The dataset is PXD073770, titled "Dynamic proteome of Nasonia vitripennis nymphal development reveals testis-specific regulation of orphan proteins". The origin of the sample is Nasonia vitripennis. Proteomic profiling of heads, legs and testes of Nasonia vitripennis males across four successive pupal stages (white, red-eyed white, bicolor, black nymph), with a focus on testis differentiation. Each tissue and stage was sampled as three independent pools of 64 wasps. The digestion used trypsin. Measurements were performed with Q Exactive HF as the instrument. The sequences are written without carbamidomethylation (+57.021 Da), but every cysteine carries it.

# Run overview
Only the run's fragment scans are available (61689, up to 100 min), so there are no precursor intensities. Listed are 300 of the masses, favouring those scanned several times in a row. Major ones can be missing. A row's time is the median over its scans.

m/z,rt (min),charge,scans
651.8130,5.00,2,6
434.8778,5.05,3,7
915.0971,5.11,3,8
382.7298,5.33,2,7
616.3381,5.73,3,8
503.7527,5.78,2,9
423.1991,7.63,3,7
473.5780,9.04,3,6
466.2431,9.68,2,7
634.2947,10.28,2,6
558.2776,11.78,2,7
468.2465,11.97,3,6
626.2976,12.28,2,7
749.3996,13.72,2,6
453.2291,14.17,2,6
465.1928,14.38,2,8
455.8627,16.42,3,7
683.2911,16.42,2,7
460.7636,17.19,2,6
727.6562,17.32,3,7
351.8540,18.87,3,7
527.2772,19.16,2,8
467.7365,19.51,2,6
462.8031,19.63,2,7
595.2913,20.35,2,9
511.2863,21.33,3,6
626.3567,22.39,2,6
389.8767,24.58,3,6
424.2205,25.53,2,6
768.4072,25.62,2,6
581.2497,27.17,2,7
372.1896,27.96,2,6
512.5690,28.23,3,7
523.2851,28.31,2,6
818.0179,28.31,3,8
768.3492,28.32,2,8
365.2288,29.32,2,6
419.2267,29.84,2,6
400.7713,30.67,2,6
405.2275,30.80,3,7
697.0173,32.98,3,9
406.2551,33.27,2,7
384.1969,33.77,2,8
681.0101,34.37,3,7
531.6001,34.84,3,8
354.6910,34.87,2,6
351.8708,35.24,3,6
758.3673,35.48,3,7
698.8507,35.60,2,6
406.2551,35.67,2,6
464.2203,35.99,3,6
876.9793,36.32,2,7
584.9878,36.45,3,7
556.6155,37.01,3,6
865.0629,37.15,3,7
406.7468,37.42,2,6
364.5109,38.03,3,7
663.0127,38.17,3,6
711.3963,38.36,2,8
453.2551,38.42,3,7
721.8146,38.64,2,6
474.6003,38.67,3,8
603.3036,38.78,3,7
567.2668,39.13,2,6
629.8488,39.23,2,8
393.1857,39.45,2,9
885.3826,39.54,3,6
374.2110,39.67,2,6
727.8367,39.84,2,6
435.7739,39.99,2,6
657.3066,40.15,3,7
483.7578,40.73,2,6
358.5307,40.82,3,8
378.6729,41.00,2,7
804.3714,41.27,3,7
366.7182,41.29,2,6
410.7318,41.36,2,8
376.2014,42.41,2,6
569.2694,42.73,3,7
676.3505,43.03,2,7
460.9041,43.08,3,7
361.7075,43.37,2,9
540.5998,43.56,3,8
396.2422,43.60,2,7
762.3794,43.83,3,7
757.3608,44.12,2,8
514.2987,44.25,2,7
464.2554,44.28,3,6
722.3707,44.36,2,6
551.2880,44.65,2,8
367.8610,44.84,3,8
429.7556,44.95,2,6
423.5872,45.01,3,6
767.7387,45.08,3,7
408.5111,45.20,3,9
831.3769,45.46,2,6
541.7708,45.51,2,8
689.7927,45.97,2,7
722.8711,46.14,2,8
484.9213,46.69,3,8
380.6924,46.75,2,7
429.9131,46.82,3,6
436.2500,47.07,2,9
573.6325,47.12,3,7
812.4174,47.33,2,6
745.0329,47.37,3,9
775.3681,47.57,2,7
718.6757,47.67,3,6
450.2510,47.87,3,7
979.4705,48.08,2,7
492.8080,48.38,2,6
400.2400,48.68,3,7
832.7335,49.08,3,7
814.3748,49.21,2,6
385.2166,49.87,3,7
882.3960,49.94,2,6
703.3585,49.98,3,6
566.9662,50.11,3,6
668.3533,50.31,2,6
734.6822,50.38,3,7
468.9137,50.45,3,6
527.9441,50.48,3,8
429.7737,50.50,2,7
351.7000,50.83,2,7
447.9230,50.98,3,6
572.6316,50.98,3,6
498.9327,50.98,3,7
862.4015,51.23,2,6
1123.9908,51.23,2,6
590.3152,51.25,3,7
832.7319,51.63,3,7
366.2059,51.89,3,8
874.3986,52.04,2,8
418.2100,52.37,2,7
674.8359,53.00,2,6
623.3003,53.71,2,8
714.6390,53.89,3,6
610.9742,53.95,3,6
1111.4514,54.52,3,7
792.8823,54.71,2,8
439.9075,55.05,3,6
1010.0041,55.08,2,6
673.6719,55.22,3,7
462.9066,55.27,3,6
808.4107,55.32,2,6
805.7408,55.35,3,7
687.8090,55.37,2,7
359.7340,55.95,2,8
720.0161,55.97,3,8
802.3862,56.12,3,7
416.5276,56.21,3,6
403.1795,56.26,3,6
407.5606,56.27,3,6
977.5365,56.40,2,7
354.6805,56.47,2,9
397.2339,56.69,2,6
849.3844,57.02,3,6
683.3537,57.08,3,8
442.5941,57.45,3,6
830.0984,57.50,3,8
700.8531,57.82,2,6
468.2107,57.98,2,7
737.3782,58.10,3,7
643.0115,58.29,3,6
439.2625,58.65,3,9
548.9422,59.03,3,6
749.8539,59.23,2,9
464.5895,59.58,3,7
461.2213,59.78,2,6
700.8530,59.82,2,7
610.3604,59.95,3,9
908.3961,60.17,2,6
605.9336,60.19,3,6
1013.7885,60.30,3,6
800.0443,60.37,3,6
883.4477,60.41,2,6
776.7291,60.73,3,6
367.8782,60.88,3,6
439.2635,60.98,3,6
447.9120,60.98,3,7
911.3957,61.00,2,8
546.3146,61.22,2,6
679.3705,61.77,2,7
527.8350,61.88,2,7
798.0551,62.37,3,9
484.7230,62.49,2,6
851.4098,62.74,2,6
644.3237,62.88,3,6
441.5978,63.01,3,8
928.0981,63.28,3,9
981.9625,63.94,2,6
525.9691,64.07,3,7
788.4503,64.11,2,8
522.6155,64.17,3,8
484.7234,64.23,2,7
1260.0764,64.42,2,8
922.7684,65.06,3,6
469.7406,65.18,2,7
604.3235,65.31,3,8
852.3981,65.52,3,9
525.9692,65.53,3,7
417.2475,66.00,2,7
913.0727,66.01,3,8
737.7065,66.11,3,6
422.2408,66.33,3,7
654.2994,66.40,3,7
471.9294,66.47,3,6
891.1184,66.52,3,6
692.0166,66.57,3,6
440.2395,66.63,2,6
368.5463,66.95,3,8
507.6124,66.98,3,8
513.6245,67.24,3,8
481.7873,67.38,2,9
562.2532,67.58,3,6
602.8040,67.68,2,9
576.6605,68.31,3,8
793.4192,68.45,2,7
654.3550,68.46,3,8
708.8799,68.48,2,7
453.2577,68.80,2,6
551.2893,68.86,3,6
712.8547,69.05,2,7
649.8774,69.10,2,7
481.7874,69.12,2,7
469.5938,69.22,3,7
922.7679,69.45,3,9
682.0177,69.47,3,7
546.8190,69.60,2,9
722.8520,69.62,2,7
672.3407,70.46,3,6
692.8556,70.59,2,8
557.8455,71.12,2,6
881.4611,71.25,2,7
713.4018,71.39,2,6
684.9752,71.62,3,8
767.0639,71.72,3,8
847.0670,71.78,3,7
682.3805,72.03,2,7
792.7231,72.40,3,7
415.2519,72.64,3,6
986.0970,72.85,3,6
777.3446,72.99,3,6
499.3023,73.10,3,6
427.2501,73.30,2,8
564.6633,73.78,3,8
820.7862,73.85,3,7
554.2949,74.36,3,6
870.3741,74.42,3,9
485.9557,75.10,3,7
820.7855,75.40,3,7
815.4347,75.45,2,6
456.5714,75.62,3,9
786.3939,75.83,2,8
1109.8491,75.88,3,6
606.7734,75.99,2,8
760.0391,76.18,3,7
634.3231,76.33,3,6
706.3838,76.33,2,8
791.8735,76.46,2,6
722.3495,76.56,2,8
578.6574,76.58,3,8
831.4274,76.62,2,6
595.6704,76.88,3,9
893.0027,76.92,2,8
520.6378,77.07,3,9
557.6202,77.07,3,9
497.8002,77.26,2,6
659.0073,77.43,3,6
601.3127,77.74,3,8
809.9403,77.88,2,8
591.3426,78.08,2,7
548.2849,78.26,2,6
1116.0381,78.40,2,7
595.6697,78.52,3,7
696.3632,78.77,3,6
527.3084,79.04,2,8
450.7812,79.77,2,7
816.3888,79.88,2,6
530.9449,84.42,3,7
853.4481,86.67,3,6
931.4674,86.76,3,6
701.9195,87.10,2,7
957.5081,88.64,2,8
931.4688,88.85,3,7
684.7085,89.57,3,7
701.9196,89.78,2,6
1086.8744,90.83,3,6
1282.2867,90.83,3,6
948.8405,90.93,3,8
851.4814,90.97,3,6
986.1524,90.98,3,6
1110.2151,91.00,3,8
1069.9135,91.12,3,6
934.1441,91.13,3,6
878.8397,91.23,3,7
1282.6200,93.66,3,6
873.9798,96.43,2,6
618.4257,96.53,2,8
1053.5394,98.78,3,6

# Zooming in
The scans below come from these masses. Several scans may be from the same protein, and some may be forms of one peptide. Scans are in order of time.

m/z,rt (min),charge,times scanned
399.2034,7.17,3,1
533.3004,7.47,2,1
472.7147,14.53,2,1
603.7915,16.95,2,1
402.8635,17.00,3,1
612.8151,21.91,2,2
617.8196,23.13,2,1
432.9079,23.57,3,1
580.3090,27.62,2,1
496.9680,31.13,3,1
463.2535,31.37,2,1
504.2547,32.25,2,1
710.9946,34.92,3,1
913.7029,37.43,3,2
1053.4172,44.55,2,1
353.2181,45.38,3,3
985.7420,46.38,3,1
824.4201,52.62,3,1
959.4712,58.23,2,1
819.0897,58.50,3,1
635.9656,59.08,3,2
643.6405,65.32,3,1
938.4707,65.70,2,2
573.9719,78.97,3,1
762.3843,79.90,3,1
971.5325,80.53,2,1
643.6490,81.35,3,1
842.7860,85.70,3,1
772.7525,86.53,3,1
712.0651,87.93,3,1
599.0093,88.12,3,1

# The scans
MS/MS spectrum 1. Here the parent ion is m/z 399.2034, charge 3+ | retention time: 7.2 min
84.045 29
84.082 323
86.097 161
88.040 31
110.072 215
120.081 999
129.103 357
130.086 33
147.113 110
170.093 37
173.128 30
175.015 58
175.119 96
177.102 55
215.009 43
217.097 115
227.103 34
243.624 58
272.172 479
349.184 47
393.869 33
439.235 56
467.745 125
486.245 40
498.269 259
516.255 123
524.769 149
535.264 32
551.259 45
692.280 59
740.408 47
Putative peptide: FNGHNKPEPR - 0.99
What each peak is:
120.081 F immonium
272.172 y2+
84.082 K-NH3 immonium
498.269 y4+
110.072 H immonium
524.769 y9++
467.745 y8++
516.255 y9-NH3++
175.119 y1+
439.235 y7++
740.408 y6+
227.103 int. PE
84.045 E-H2O immonium

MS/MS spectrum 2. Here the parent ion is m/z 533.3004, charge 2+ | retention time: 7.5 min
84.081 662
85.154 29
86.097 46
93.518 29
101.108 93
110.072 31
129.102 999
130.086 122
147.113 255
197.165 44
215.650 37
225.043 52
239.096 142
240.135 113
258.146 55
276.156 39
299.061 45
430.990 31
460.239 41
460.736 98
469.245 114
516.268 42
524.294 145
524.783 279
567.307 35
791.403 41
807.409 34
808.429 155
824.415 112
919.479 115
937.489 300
Putative peptide: KLQEKYEK - 0.99
What each peak is:
129.102 y1-H2O+
84.081 K-NH3 immonium
937.489 y7+
524.783 prec-NH3++
147.113 y1+
524.294 prec-H2O++
130.086 y1-NH3+
919.479 b7+
469.245 y7++
824.415 y6+
460.736 y7-NH3++
101.108 a1+
258.146 y2-H2O+
86.097 L/I immonium
460.239 b7++
276.156 y2+
567.307 y4+

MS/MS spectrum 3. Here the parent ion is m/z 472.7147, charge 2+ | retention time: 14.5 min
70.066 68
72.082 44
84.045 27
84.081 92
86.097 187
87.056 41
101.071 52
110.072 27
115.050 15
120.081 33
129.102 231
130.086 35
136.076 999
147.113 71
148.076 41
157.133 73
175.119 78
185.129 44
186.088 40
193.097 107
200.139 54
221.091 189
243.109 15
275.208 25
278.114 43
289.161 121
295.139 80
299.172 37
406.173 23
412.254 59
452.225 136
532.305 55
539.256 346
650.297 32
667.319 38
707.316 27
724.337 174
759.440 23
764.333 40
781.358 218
Putative peptide: YGGQSYGGR - 0.99
What each peak is:
136.076 Y immonium
539.256 y5+
781.358 y8+
221.091 b2+
724.337 y7+
452.225 y4+
289.161 y3+
193.097 a2+
175.119 y1+
101.071 Q immonium
278.114 b3+
87.056 int. GG-CO
764.333 y8-NH3+
186.088 int. GQ
667.319 y6+
84.045 Q-NH3 immonium
707.316 y7-NH3+
406.173 b4+
243.109 int. GGQ
115.050 int. GG
Likely interfering peptide: LANIAADKK, charge 2, m/z 472.28; its peaks: y1+ 147.113, b2+ 185.129, y2+ 275.208, b3+ 299.172, b4+ 412.254, y5+ 532.305, y7+ 759.440

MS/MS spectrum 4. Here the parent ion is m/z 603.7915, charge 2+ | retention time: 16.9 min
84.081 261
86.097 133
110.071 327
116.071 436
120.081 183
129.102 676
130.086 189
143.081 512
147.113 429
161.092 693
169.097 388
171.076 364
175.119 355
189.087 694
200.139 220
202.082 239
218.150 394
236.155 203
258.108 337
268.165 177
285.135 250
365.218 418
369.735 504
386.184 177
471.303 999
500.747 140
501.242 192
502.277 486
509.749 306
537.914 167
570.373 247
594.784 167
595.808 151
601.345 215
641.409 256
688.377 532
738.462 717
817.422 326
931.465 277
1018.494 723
Putative peptide: STSNESVHFAK - 0.99
What each peak is:
1018.494 y9+
189.087 b2+
161.092 a2+
129.102 y1-H2O+
688.377 y6+
502.277 y4+
147.113 y1+
365.218 y3+
218.150 y2+
171.076 b2-H2O+
258.108 b3-H2O+
110.071 H immonium
817.422 y7+
509.749 y9++
931.465 y8+
84.081 K-NH3 immonium
285.135 int. HF
202.082 int. SN
200.139 y2-H2O+
601.345 y5+
501.242 y9-NH3++
130.086 y1-NH3+
120.081 F immonium
594.784 prec-H2O++
500.747 y9-H2O++

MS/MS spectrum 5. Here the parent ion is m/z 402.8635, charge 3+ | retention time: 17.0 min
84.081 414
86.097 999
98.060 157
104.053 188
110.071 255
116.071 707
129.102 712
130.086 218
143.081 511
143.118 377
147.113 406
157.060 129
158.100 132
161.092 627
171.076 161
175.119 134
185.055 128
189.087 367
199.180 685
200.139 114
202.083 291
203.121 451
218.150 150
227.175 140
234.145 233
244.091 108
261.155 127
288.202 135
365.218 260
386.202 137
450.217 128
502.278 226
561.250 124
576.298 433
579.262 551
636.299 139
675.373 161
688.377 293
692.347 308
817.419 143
The same neutral mass as scan 4, in a different charge state and at about the same time. The peaks in common include scan 4's b2+, y1+, y2+, y3+, y4+, y6+ and y7+.
Putative peptide: STSNESVHFAK - 0.99
What each peak is:
129.102 y1-H2O+
161.092 a2+
84.081 K-NH3 immonium
147.113 y1+
189.087 b2+
688.377 y6+
365.218 y3+
110.071 H immonium
502.278 y4+
130.086 y1-NH3+
171.076 b2-H2O+
218.150 y2+
817.419 y7+
200.139 y2-H2O+

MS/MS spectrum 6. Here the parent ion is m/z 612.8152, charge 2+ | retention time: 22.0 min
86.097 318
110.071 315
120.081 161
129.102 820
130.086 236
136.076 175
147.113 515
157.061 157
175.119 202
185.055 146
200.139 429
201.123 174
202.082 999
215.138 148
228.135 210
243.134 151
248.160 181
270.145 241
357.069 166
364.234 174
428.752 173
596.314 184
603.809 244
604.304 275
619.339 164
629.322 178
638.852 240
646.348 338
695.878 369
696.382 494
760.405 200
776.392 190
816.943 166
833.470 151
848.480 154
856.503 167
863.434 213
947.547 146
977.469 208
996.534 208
Putative peptide: RTEEIFSNTK - 0.99
What each peak is:
129.102 y1-H2O+
147.113 y1+
86.097 L/I immonium
604.304 prec-NH3++
603.809 prec-H2O++
130.086 y1-NH3+
863.434 b7+
977.469 b8+
776.392 b6+
248.160 y2+
629.322 b5+
120.081 F immonium

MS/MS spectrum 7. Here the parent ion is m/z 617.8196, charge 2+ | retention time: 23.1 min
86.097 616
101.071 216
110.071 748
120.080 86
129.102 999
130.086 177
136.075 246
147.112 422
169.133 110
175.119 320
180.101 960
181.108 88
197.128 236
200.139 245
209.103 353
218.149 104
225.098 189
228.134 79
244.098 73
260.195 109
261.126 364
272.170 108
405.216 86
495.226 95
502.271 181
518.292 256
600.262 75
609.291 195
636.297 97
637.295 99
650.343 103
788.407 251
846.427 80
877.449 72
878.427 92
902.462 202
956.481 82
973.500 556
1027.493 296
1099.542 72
Putative peptide: LM[+15.9949]ANGNVSVNAK selected as M+1 - 0.90
What each peak is:
129.102 y1-H2O+
86.097 L/I immonium
973.500 y10+
147.112 y1+
261.126 b2+
518.292 y5+
200.139 y2-H2O+
197.128 b2-CH4SO+
902.462 y9+
130.086 y1-NH3+
218.149 y2+
956.481 y10-NH3+

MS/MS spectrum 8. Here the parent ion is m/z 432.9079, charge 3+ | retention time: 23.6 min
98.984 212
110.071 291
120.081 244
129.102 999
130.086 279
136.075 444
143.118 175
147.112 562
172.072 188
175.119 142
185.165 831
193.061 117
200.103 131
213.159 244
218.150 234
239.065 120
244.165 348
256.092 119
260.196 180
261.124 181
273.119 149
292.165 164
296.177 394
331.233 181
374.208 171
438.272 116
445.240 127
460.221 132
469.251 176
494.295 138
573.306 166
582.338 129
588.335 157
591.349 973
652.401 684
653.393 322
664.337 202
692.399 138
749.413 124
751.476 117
Putative peptide: KEAMIAAINAHK - 0.90
What each peak is:
129.102 y1-H2O+
147.112 y1+
110.071 H immonium
130.086 y1-NH3+
469.251 y4+
573.306 b5+
460.221 b4+
582.338 y5+
Likely interfering peptide: NGTPYLAK, charge 2, m/z 432.23; its peaks: b2+ 172.072, y2+ 218.150, b3+ 273.119, y3+ 331.233, y4+ 494.295, y5+ 591.349, y6+ 692.399, y7+ 749.413

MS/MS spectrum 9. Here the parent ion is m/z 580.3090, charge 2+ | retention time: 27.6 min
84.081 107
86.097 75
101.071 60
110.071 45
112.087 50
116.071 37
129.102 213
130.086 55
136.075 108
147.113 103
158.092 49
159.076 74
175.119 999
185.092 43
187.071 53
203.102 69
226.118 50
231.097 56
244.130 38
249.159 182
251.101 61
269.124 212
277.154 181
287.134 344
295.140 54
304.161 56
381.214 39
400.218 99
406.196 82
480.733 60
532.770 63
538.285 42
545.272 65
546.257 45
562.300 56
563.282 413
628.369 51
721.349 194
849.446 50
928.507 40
Putative peptide: TESAAAPELAAK selected as M+1 - 0.55
What each peak is:
129.102 y1-H2O+
84.081 K-NH3 immonium
147.113 y1+
86.097 L/I immonium
203.102 a2+
231.097 b2+
130.086 y1-NH3+
628.369 y6+
928.507 y10+

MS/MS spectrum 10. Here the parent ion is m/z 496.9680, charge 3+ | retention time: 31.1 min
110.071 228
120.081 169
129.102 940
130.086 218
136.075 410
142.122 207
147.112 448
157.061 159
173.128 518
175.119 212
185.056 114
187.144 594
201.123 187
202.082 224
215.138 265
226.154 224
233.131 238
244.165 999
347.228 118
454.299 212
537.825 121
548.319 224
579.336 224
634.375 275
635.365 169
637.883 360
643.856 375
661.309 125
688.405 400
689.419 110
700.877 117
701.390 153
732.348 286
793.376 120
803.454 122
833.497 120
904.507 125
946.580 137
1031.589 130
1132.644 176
Putative peptide: ITSLQLNKHPLPK - 0.99
What each peak is:
244.165 y2+
129.102 y1-H2O+
187.144 a2+
173.128 int. SL-CO
147.112 y1+
688.405 y12++
637.883 y11++
215.138 b2+
110.071 H immonium
226.154 y2-H2O+
130.086 y1-NH3+
454.299 y4+
201.123 int. SL
1132.644 b10+
946.580 y8+
537.825 y9++
833.497 y7+

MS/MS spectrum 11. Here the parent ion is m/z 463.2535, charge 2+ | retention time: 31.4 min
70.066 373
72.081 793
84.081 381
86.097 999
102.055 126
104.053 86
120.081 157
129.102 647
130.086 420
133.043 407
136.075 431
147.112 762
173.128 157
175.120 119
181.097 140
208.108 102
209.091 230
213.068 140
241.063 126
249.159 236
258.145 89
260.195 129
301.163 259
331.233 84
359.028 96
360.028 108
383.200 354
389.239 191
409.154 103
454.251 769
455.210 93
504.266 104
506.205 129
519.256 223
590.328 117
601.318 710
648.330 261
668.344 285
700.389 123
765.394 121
Putative peptide: QPVPDLEK - 0.99
What each peak is:
86.097 L/I immonium
72.081 V immonium
454.251 prec-H2O++
147.112 y1+
601.318 y5+
129.102 y1-H2O+
130.086 y1-NH3+
84.081 K-NH3 immonium
70.066 P immonium
301.163 y5++
209.091 b2-NH3+
519.256 b5-H2O+
389.239 y3+
102.055 E immonium
700.389 y6+
504.266 y4+
208.108 b2-H2O+
455.210 int. PDLE
258.145 y2-H2O+

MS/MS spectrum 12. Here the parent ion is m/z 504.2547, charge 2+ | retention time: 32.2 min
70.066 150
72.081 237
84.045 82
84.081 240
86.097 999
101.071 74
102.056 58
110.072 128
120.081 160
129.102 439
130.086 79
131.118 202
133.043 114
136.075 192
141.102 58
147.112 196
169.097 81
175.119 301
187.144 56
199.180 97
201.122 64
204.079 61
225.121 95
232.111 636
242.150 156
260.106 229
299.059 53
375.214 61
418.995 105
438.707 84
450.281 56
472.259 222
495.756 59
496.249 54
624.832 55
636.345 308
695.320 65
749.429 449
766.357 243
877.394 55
Putative peptide: LQAGCSMLK - 0.90
What each peak is:
86.097 L/I immonium
129.102 y1-H2O+
766.357 y7+
84.081 K-NH3 immonium
147.112 y1+
242.150 b2+
133.043 C(cam) immonium
225.121 b2-NH3+
438.707 y8-H2O++
84.045 Q-NH3 immonium
130.086 y1-NH3+
101.071 Q immonium
695.320 y6+
877.394 y8-NH3+

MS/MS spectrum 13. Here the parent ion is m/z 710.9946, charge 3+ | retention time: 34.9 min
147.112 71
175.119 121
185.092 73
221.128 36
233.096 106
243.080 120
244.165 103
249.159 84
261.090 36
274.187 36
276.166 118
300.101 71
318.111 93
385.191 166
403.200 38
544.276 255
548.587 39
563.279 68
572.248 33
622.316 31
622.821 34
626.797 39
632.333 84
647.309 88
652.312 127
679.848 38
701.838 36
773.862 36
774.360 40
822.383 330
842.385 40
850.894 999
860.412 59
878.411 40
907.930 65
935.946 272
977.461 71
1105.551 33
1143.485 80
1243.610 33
Putative peptide: EMGIGPNETDARPAEASETR - 0.99
What each peak is:
850.894 y16++
822.383 y15++
935.946 y18++
544.276 y10++
652.312 y12++
175.119 y1+
243.080 b2-H2O+
276.166 y2+
233.096 a2+
318.111 b3+
300.101 b3-H2O+
563.279 y5+
860.412 y8+
774.360 y14++ iso1
261.090 b2+
773.862 y14++

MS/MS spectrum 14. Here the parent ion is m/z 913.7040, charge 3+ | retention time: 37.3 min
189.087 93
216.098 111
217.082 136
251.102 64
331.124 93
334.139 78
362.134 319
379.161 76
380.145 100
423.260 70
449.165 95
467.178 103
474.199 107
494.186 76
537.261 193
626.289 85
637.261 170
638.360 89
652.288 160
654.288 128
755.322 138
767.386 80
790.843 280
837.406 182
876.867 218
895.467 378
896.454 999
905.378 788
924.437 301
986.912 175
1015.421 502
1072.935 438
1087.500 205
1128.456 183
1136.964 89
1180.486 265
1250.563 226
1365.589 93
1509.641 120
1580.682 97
Putative peptide: DTYSQDGYGGDAGSDYYSGKDTSSSR - 0.99
What each peak is:
905.378 y18++
1015.421 y20++
1072.935 y21++
362.134 b3-H2O+
924.437 y9+
790.843 y15++
1180.486 y23++
1250.563 y11+
876.867 y17++
1087.500 y10+
537.261 y5+
1128.456 y22-NH3++
837.406 y8+
986.912 y19++
652.288 y6+
755.322 y14++
217.082 b2+
1509.641 y14+
216.098 int. SQ
467.178 b4+
380.145 b3+
1580.682 y15+
449.165 b4-H2O+
189.087 a2+
331.124 int. SQD
1365.589 y12+
1136.964 y22++
379.161 int. YSQ
494.186 int. YSQD
251.102 int. YS

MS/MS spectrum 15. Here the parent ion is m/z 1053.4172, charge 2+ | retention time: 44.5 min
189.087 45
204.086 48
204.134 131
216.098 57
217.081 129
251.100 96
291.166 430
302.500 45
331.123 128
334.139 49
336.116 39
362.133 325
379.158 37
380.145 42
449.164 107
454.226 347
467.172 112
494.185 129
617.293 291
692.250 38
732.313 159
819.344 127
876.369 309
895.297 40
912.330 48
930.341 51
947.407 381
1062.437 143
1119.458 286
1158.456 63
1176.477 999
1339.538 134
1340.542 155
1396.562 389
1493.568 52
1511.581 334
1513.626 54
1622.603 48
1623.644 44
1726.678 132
Relative to scan 14, this peptide measures about 633.27 Da lighter. The peaks in common include scan 14's b2+, b3+ and b4+. Shifted by that mass: that scan's y8+ to 204.134 (y2+ here), y9+ to 291.166 (y3+ here), y10+ to 454.226 (y4+ here), y11+ to 617.293 (y5+ here), y12+ to 732.313 (y6+ here).
Putative peptide: DTYSQDGYGGDAGSDYYSGK - 0.99
What each peak is:
1176.477 y12+
291.166 y3+
1396.562 y14+
947.407 y9+
454.226 y4+
1511.581 y15+
362.133 b3-H2O+
876.369 y8+
617.293 y5+
1119.458 y11+
732.313 y6+
1340.542 y13+ iso1
1062.437 y10+
1339.538 y13+
1726.678 y17+
204.134 y2+
217.081 b2+
494.185 int. YSQD
331.123 int. SQD
819.344 y7+
467.172 b4+
449.164 b4-H2O+
251.100 int. YS
1158.456 y12-H2O+
216.098 int. SQ
1493.568 y15-H2O+
930.341 b8+
912.330 b8-H2O+
1622.603 y16-NH3+
189.087 a2+
380.145 b3+
336.116 int. DGY
692.250 b6-H2O+
379.158 int. YSQ

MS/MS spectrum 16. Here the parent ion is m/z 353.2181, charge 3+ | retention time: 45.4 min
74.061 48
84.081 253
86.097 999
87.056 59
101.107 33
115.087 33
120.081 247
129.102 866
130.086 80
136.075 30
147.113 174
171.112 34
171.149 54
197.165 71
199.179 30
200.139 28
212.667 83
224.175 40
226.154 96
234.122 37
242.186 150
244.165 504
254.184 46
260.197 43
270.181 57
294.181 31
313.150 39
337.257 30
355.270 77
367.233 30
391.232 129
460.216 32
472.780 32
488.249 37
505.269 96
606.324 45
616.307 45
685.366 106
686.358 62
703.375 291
Putative peptide: IKIPTNFPK - 0.99
What each peak is:
86.097 L/I immonium
129.102 y1-H2O+
244.165 y2+
703.375 y6+
84.081 K-NH3 immonium
120.081 F immonium
147.113 y1+
242.186 b2+
391.232 y3+
685.366 y6-H2O+
226.154 y2-H2O+
130.086 y1-NH3+
355.270 b3+
87.056 N immonium
74.061 y1++
606.324 y5+
224.175 b2-H2O+
313.150 int. PTN
488.249 y4-NH3+
101.107 K immonium
460.216 int. PTNF
472.780 y8++
337.257 b3-H2O+

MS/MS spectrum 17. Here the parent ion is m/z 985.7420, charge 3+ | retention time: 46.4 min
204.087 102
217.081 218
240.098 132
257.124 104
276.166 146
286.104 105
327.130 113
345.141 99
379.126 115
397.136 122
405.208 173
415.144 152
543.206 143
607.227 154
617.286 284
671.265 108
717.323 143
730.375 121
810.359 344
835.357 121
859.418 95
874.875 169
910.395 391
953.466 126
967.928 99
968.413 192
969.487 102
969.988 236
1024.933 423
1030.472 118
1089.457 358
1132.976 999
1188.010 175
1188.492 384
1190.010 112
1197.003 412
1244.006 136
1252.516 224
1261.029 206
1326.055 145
Putative peptide: ESSEQQSENDAEWCREEELPDETR selected as M+2 - 0.99
What each peak is:
1132.976 y18++
1024.933 y16++
1197.003 y19++
910.395 y14++
1188.492 y19-NH3++
1089.457 y17++
810.359 y12++
617.286 y5+
1252.516 y20-NH3++
217.081 b2+
1261.029 y20++
1188.010 y19-H2O++
405.208 y3+
874.875 y13++
415.144 b4-H2O+
276.166 y2+
717.323 y11++
543.206 b5-H2O+
730.375 y6+
327.130 int. SEQ-H2O
671.265 b6-H2O+
286.104 b3-H2O+
257.124 int. QQ
967.928 y15++
345.141 int. SEQ
859.418 y7+

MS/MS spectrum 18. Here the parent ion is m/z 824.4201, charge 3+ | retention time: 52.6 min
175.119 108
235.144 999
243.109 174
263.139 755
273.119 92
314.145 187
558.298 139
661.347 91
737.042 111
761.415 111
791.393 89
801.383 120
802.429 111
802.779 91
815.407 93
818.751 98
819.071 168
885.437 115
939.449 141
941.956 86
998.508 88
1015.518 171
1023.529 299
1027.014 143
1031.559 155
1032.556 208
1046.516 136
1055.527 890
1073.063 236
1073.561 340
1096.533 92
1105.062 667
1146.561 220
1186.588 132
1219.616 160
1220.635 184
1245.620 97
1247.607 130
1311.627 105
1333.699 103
Putative peptide: VYVGGLNESIKKEDLQM[+15.9949]QFEK - 0.90
What each peak is:
235.144 a2+
1055.527 y18++
263.139 b2+
1105.062 y19++
1073.561 y19-CH4SO++ iso1
1023.529 y18-CH4SO++
1073.063 y19-CH4SO++
1015.518 b10-NH3+
1027.014 y17++
939.449 y7+
1046.516 y18-H2O++
1186.588 y20++
737.042 y19+++
1311.627 y10+
818.751 prec-NH3+++
1096.533 y19-NH3++
791.393 y20+++
998.508 y16++
941.956 y15++

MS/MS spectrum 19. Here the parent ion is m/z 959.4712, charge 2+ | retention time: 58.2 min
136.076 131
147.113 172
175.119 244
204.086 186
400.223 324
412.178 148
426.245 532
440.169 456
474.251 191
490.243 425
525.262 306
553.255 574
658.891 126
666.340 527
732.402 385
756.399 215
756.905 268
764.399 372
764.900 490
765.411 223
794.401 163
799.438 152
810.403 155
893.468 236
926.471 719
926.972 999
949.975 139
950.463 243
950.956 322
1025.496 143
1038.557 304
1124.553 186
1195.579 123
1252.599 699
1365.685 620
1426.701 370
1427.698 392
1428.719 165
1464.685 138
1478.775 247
Putative peptide: CAAHLIGAVCNYNDLVK - 0.90
What each peak is:
1252.599 y11+
1365.685 y12+
553.255 b5+
666.340 b6+
440.169 b4+
950.956 prec-NH3++
525.262 a5+
1478.775 y13+
950.463 prec-H2O++
893.468 b9+
1124.553 y9+
147.113 y1+
794.401 b8+
412.178 a4+
136.076 Y immonium
1195.579 y10+

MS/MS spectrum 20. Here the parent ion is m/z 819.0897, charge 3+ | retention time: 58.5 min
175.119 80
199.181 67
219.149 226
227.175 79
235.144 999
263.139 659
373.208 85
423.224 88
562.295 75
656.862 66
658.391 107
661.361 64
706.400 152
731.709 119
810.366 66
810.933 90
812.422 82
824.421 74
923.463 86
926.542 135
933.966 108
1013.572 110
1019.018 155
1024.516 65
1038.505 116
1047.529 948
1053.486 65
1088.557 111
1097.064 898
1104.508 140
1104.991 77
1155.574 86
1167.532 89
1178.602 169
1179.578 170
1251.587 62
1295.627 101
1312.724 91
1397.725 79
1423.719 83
Compared with scan 18, the neutral mass is about 15.99 Da lighter. Recurring here: scan 18's b2+. Moved by the same mass, divided by the ion's charge: that scan's y7+ to 923.463, y10+ to 1295.627, y15++ to 933.966, y17++ to 1019.018, y18++ to 1047.529.
Putative peptide: VYVGGLNESIKKEDLQMQFEK - 0.99
What each peak is:
235.144 a2+
1047.529 y18++
1097.064 y19++
263.139 b2+
1178.602 y20++
1019.018 y17++
731.709 y19+++
1088.557 y19-NH3++
933.966 y15++
1295.627 y10+
1167.532 y9+
423.224 y3+
923.463 y7+
1423.719 y11+
812.422 y13++
Likely interfering peptide: FVDGLM[+15.9949]IHSGEPTNDYVNTATR, charge 3, m/z 818.39; its peaks: y1+ 175.119, y5+ 562.295, y6+ 661.361, y7+ 824.421, y11+ 1251.587

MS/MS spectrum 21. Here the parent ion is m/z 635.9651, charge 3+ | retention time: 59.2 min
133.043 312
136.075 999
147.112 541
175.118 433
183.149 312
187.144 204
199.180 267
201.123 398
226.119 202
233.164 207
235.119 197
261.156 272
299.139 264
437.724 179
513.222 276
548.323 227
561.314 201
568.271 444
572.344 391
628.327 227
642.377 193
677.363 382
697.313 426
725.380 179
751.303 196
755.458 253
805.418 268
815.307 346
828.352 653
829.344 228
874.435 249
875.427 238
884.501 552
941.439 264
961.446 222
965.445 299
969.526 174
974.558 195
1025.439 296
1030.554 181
Putative peptide: HPLSLEQCLMEGSYNK - 0.99
What each peak is:
136.075 Y immonium
828.352 y7+
147.112 y1+
568.271 y5+
697.313 y6+
201.123 int. LS
677.363 b6+
133.043 C(cam) immonium
965.445 b8+
261.156 y2+
805.418 b7+
941.439 y8+
548.323 b5+
235.119 b2+

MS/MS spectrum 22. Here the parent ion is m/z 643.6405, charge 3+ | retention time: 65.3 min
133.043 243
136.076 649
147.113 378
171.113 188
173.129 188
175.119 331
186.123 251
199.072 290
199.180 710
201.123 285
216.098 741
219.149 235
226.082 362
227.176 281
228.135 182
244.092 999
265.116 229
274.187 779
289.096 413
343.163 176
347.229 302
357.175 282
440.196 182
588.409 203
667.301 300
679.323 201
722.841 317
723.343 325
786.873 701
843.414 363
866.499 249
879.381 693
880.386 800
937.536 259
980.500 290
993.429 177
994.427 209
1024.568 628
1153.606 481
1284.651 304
Putative peptide: NEIGACMESAYDKISLK - 0.99
What each peak is:
244.092 b2+
216.098 a2+
786.873 y14++
136.076 Y immonium
1024.568 y9+
1153.606 y10+
289.096 int. GAC
147.113 y1+
843.414 y15++
226.082 b2-H2O+
723.343 y12++ iso1
722.841 y12++
1284.651 y11+
347.229 y3+
201.123 int. IS
357.175 b3+
937.536 y8+
866.499 y7+
133.043 C(cam) immonium
588.409 y5+
171.113 int. IG
173.129 int. IS-CO

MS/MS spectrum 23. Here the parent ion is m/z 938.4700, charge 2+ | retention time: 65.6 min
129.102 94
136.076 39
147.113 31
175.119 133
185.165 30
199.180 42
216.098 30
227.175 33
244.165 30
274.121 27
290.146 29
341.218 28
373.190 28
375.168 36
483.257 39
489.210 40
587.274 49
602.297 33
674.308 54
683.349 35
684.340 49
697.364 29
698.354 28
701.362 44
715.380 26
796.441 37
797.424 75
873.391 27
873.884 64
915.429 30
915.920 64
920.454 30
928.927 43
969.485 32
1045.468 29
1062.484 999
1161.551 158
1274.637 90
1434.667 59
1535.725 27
Putative peptide: LLNTCLVPYQSPAEDR - 0.99
What each peak is:
1062.484 y9+
1161.551 y10+
175.119 y1+
1274.637 y11+
797.424 b7-NH3+
1434.667 y12+
674.308 y6+
587.274 y5+
199.180 a2+
489.210 int. LNTC
136.076 Y immonium
796.441 b7-H2O+
375.168 int. TCL
227.175 b2+
602.297 b5+
216.098 int. NT
290.146 y2+
697.364 b6-H2O+
698.354 b6-NH3+
373.190 int. CLV
341.218 b3+
1535.725 y13+
274.121 int. CL
715.380 b6+

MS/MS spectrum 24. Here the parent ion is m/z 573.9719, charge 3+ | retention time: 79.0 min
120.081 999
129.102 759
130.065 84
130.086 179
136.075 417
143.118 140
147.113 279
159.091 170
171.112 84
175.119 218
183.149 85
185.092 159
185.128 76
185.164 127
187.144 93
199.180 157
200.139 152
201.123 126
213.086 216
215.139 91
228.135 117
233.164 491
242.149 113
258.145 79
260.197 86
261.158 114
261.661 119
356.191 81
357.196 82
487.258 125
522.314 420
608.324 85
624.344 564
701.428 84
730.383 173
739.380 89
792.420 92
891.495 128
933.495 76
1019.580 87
Putative peptide: FLPDPMKVQEFLQK - 0.90
What each peak is:
120.081 F immonium
129.102 y1-H2O+
624.344 y10++
233.164 a2+
147.113 y1+
213.086 int. PD
130.086 y1-NH3+
730.383 y12++
185.092 int. PD-CO
200.139 int. VQ-CO
891.495 y7+
487.258 y12+++
228.135 int. VQ
261.158 b2+
242.149 int. LQ
792.420 y6+
1019.580 y8+
357.196 int. PMK
258.145 y2-NH3+

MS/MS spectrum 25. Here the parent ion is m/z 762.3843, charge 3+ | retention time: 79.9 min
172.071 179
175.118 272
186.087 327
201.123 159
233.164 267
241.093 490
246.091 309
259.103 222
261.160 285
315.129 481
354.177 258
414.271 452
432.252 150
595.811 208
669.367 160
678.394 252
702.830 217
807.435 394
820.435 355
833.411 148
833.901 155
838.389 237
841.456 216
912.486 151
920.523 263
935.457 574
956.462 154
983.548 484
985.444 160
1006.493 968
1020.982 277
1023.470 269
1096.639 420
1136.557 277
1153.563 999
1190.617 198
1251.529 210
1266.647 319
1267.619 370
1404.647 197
Putative peptide: KDFEVVSDSEDLLEFVKER selected as M+1 - 0.90
What each peak is:
807.435 y6+
175.118 y1+
920.523 y7+
678.394 y5+
1251.529 b11+
432.252 y3+
833.411 y14++

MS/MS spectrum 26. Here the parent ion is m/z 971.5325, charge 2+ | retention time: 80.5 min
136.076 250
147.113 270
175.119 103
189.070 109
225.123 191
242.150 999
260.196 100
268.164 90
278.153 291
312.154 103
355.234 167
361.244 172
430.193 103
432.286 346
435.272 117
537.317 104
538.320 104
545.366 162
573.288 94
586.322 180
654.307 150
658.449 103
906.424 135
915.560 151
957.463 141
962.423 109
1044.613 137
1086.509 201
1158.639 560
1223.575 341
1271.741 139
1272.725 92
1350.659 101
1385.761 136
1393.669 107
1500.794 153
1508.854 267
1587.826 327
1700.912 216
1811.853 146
Putative peptide: LQLSDNINEEQLIATIK - 0.99
What each peak is:
242.150 b2+
1158.639 y10+
432.286 y4+
1587.826 y14+
147.113 y1+
1700.912 y15+
225.123 b2-NH3+
361.244 y3+
355.234 b3+
545.366 y5+
1500.794 y13+
915.560 y8+
654.307 b6-NH3+
1385.761 y12+
430.193 int. LSDN
658.449 y6+
260.196 y2+

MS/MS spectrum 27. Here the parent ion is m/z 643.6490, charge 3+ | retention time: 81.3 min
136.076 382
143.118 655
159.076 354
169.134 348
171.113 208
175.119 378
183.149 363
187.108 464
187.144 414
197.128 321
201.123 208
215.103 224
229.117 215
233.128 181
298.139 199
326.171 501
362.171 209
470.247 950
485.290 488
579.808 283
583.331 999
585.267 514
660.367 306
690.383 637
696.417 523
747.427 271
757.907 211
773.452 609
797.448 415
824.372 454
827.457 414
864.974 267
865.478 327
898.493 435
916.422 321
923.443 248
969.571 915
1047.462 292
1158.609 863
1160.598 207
Putative peptide: DAPLDMQPYAMILGTHR - 0.90
What each peak is:
583.331 y5+
470.247 y4+
1158.609 y10+
696.417 y6+
585.267 int. PLDMQ
326.171 int. PLD
898.493 y8+
827.457 y7+
136.076 Y immonium
175.119 y1+
159.076 a2+
579.808 y10++

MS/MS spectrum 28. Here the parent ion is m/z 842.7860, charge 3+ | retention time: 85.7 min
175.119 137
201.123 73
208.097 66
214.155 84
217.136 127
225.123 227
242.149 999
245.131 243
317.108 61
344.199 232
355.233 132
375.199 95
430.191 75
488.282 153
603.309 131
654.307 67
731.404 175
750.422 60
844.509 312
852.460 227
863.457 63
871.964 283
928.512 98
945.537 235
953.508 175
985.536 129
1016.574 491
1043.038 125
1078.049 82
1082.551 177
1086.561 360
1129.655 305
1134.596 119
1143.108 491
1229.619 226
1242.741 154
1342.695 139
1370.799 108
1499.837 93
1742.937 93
Compared with scan 26, the neutral mass is about 584.29 Da heavier. The peaks in common include scan 26's b2+ and b3+. Moved by the same mass: that scan's y1+ to 731.404 (y6+ here), y3+ to 945.537 (y8+ here), y4+ to 1016.574 (y9+ here), y5+ to 1129.655 (y10+ here), y6+ to 1242.741 (y11+ here).
Putative peptide: LQLSDNINEEQLIATIKDIAER - 0.99
What each peak is:
242.149 b2+
1016.574 y9+
1143.108 y20++
1086.561 y19++
1129.655 y10+
871.964 y15++
945.537 y8+
225.123 b2-NH3+
953.508 b17-H2O++
731.404 y6+
1242.741 y11+
488.282 y4+
175.119 y1+
355.233 b3+
603.309 y5+
985.536 y17++
1043.038 y18++
1134.596 y20-NH3++
1370.799 y12+
928.512 y16++
375.199 y3+
1742.937 y15+
1499.837 y13+
214.155 a2+
1078.049 y19-NH3++
430.191 int. LSDN
201.123 int. LS
654.307 b6-NH3+
863.457 y15-NH3++
317.108 int. SDN
750.422 y13++

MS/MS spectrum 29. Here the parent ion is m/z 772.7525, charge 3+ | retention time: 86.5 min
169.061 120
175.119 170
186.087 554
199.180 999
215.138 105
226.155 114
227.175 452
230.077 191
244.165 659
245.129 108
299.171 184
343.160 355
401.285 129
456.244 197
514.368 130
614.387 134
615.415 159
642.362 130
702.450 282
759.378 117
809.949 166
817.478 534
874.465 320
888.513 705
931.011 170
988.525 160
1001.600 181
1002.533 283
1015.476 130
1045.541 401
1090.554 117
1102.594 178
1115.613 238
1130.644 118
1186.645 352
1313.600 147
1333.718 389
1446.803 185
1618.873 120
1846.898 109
Putative peptide: ILNDIETALFALCLDKELPK - 0.99
What each peak is:
199.180 a2+
244.165 y2+
227.175 b2+
1045.541 y18++
1333.718 y11+
343.160 int. LND
1186.645 y10+
874.465 y15++
1002.533 y8+
1115.613 y9+
456.244 b4+
230.077 int. ND
1446.803 y12+
931.011 y16++
809.949 y14++
988.525 y17++
614.387 y5+
1618.873 y14+
226.155 y2-H2O+
Likely interfering peptide: GQLPFVELNGEEIADSTIILR, charge 3, m/z 772.08; its peaks: y1+ 175.119, b2+ 186.087, b3+ 299.171, y3+ 401.285, y4+ 514.368, y5+ 615.415, b6+ 642.362, y6+ 702.450, y7+ 817.478, y8+ 888.513, y9+ 1001.600, y10+ 1130.644

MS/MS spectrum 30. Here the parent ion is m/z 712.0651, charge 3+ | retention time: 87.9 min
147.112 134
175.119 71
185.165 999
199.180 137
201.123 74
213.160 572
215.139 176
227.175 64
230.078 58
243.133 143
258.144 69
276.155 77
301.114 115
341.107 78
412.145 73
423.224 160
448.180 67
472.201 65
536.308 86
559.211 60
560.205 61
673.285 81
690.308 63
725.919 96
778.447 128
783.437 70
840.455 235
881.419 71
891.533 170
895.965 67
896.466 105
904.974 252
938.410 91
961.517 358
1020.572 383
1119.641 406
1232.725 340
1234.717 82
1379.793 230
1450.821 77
Putative peptide: VLLENDAFLVELNKLFEK - 0.99
What each peak is:
185.165 a2+
213.160 b2+
1119.641 y9+
1020.572 y8+
961.517 y16++
1232.725 y10+
904.974 y15++
840.455 y14++
1379.793 y11+
215.139 int. LE-CO
891.533 y7+
423.224 y3+
243.133 int. LE
199.180 int. LL-CO
147.112 y1+
778.447 y6+
301.114 int. NDA
896.466 y15-NH3++
725.919 y12++
536.308 y4+
276.155 y2+
1450.821 y12+
783.437 y13++
258.144 y2-H2O+
895.965 y15-H2O++
448.180 int. NDAF
472.201 int. LEND
227.175 int. LL
230.078 int. ND

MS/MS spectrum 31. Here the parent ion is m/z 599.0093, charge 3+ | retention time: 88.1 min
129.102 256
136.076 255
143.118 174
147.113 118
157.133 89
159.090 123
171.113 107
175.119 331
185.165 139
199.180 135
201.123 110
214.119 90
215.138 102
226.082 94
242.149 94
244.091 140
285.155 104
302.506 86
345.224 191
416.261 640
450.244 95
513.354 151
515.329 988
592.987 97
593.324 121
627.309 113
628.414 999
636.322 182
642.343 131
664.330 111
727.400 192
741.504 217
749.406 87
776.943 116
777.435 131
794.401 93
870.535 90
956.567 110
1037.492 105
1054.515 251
Putative peptide: VNGLNELANELLVAAVR - 0.99
What each peak is:
628.414 y6+
515.329 y5+
416.261 y4+
175.119 y1+
1054.515 b10+
741.504 y7+
345.224 y3+
143.118 int. GL-CO
244.091 int. NE
627.309 b6+
171.113 int. GL
1037.492 b10-NH3+
285.155 int. NGL
242.149 int. VAA
226.082 int. NE-H2O
794.401 b8-NH3+
214.119 b2+
870.535 y8+

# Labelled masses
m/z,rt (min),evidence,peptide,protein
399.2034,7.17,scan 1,FNGHNKPEPR,Signal recognition particle 14 kDa protein (A0A7M7QUV7)
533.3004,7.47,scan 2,KLQEKYEK,Choline/carnitine acyltransferase domain-containing protein (A0A7M7H5K0)
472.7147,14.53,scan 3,YGGQSYGGR,RRM domain-containing protein (A0A7M7Q5Y7)
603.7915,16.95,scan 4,STSNESVHFAK,Choline/carnitine acyltransferase domain-containing protein (A0A7M7H5K0)
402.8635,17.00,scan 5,STSNESVHFAK,Choline/carnitine acyltransferase domain-containing protein (A0A7M7H5K0)
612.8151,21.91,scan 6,RTEEIFSNTK,Sister chromatid cohesion protein PDS5 homolog B (A0A7M7PXX8)
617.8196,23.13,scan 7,LM[+15.9949]ANGNVSVNAK selected as M+1,Choline/carnitine acyltransferase domain-containing protein (A0A7M7H5K0)
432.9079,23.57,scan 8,KEAMIAAINAHK,Choline/carnitine acyltransferase domain-containing protein (A0A7M7H5K0)
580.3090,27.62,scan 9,TESAAAPELAAK selected as M+1 (uncertain),"Sister chromatid cohesion protein PDS5 homolog B (A0A7M7PXX8), if the peptide is right"
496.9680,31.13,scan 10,ITSLQLNKHPLPK,Choline/carnitine acyltransferase domain-containing protein (A0A7M7H5K0)
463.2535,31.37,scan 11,QPVPDLEK,Choline/carnitine acyltransferase domain-containing protein (A0A7M7H5K0)
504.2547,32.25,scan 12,LQAGCSMLK,Sister chromatid cohesion protein PDS5 homolog B (A0A7M7PXX8)
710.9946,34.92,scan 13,EMGIGPNETDARPAEASETR,Sister chromatid cohesion protein PDS5 homolog B (A0A7M7PXX8)
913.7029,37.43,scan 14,DTYSQDGYGGDAGSDYYSGKDTSSSR,RRM domain-containing protein (A0A7M7Q5Y7)
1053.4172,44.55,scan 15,DTYSQDGYGGDAGSDYYSGK,RRM domain-containing protein (A0A7M7Q5Y7)
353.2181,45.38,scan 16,IKIPTNFPK,Choline/carnitine acyltransferase domain-containing protein (A0A7M7H5K0)
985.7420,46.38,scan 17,ESSEQQSENDAEWCREEELPDETR selected as M+2,Sister chromatid cohesion protein PDS5 homolog B (A0A7M7PXX8)
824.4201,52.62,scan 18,VYVGGLNESIKKEDLQM[+15.9949]QFEK,RRM domain-containing protein (A0A7M7Q5Y7)
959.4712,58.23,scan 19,CAAHLIGAVCNYNDLVK,Choline/carnitine acyltransferase domain-containing protein (A0A7M7H5K0)
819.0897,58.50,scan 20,VYVGGLNESIKKEDLQMQFEK,RRM domain-containing protein (A0A7M7Q5Y7)
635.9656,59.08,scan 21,HPLSLEQCLMEGSYNK,26S proteasome non-ATPase regulatory subunit 8 (A0A7M7LMI2)
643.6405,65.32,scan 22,NEIGACMESAYDKISLK,26S proteasome non-ATPase regulatory subunit 8 (A0A7M7LMI2)
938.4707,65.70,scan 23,LLNTCLVPYQSPAEDR,Sister chromatid cohesion protein PDS5 homolog B (A0A7M7PXX8)
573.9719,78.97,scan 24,FLPDPMKVQEFLQK,Sister chromatid cohesion protein PDS5 homolog B (A0A7M7PXX8)
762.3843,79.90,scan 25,KDFEVVSDSEDLLEFVKER selected as M+1,Sister chromatid cohesion protein PDS5 homolog B (A0A7M7PXX8)
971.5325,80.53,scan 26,LQLSDNINEEQLIATIK,Choline/carnitine acyltransferase domain-containing protein (A0A7M7H5K0)
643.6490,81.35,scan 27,DAPLDMQPYAMILGTHR,Choline/carnitine acyltransferase domain-containing protein (A0A7M7H5K0)
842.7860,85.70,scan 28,LQLSDNINEEQLIATIKDIAER,Choline/carnitine acyltransferase domain-containing protein (A0A7M7H5K0)
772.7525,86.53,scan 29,ILNDIETALFALCLDKELPK,Choline/carnitine acyltransferase domain-containing protein (A0A7M7H5K0)
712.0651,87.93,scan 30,VLLENDAFLVELNKLFEK,Signal recognition particle 14 kDa protein (A0A7M7QUV7)
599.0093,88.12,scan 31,VNGLNELANELLVAAVR,BTB domain-containing protein (A0A7M7Q8P1)

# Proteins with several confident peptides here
- Scans 1 and 30: 2 peptides of Signal recognition particle 14 kDa protein (107981247, A0A7M7QUV7). These scans cover residues 2-19 and 33-42 of its 108 residues.
- Scans 2, 4, 5, 7, 8, 10, 11, 16, 19, 26, 27, 28 and 29: 12 peptides of Choline/carnitine acyltransferase domain-containing protein (A0A7M7H5K0). These scans cover residues 145-165, 206-213, 258-274, 285-301, 330-351, 386-405, 483-491 and 584-618 of its 734 residues.
- Scans 3, 14, 15, 18 and 20: 4 peptides of RRM domain-containing protein (A0A7M7Q5Y7). These scans cover residues 9-29, 131-139 and 147-172 of its 191 residues.
- Scans 6, 12, 13, 17, 23, 24 and 25: 7 peptides of Sister chromatid cohesion protein PDS5 homolog B (A0A7M7PXX8). These scans cover residues 371-389, 451-466, 527-540, 794-817, 873-881, 1109-1118 and 1157-1176 of its 1203 residues. Scan 9 may belong here too.
- Scans 21 and 22: 2 peptides of 26S proteasome non-ATPase regulatory subunit 8 (A0A7M7LMI2). These scans cover residues 148-163 and 189-205 of its 270 residues.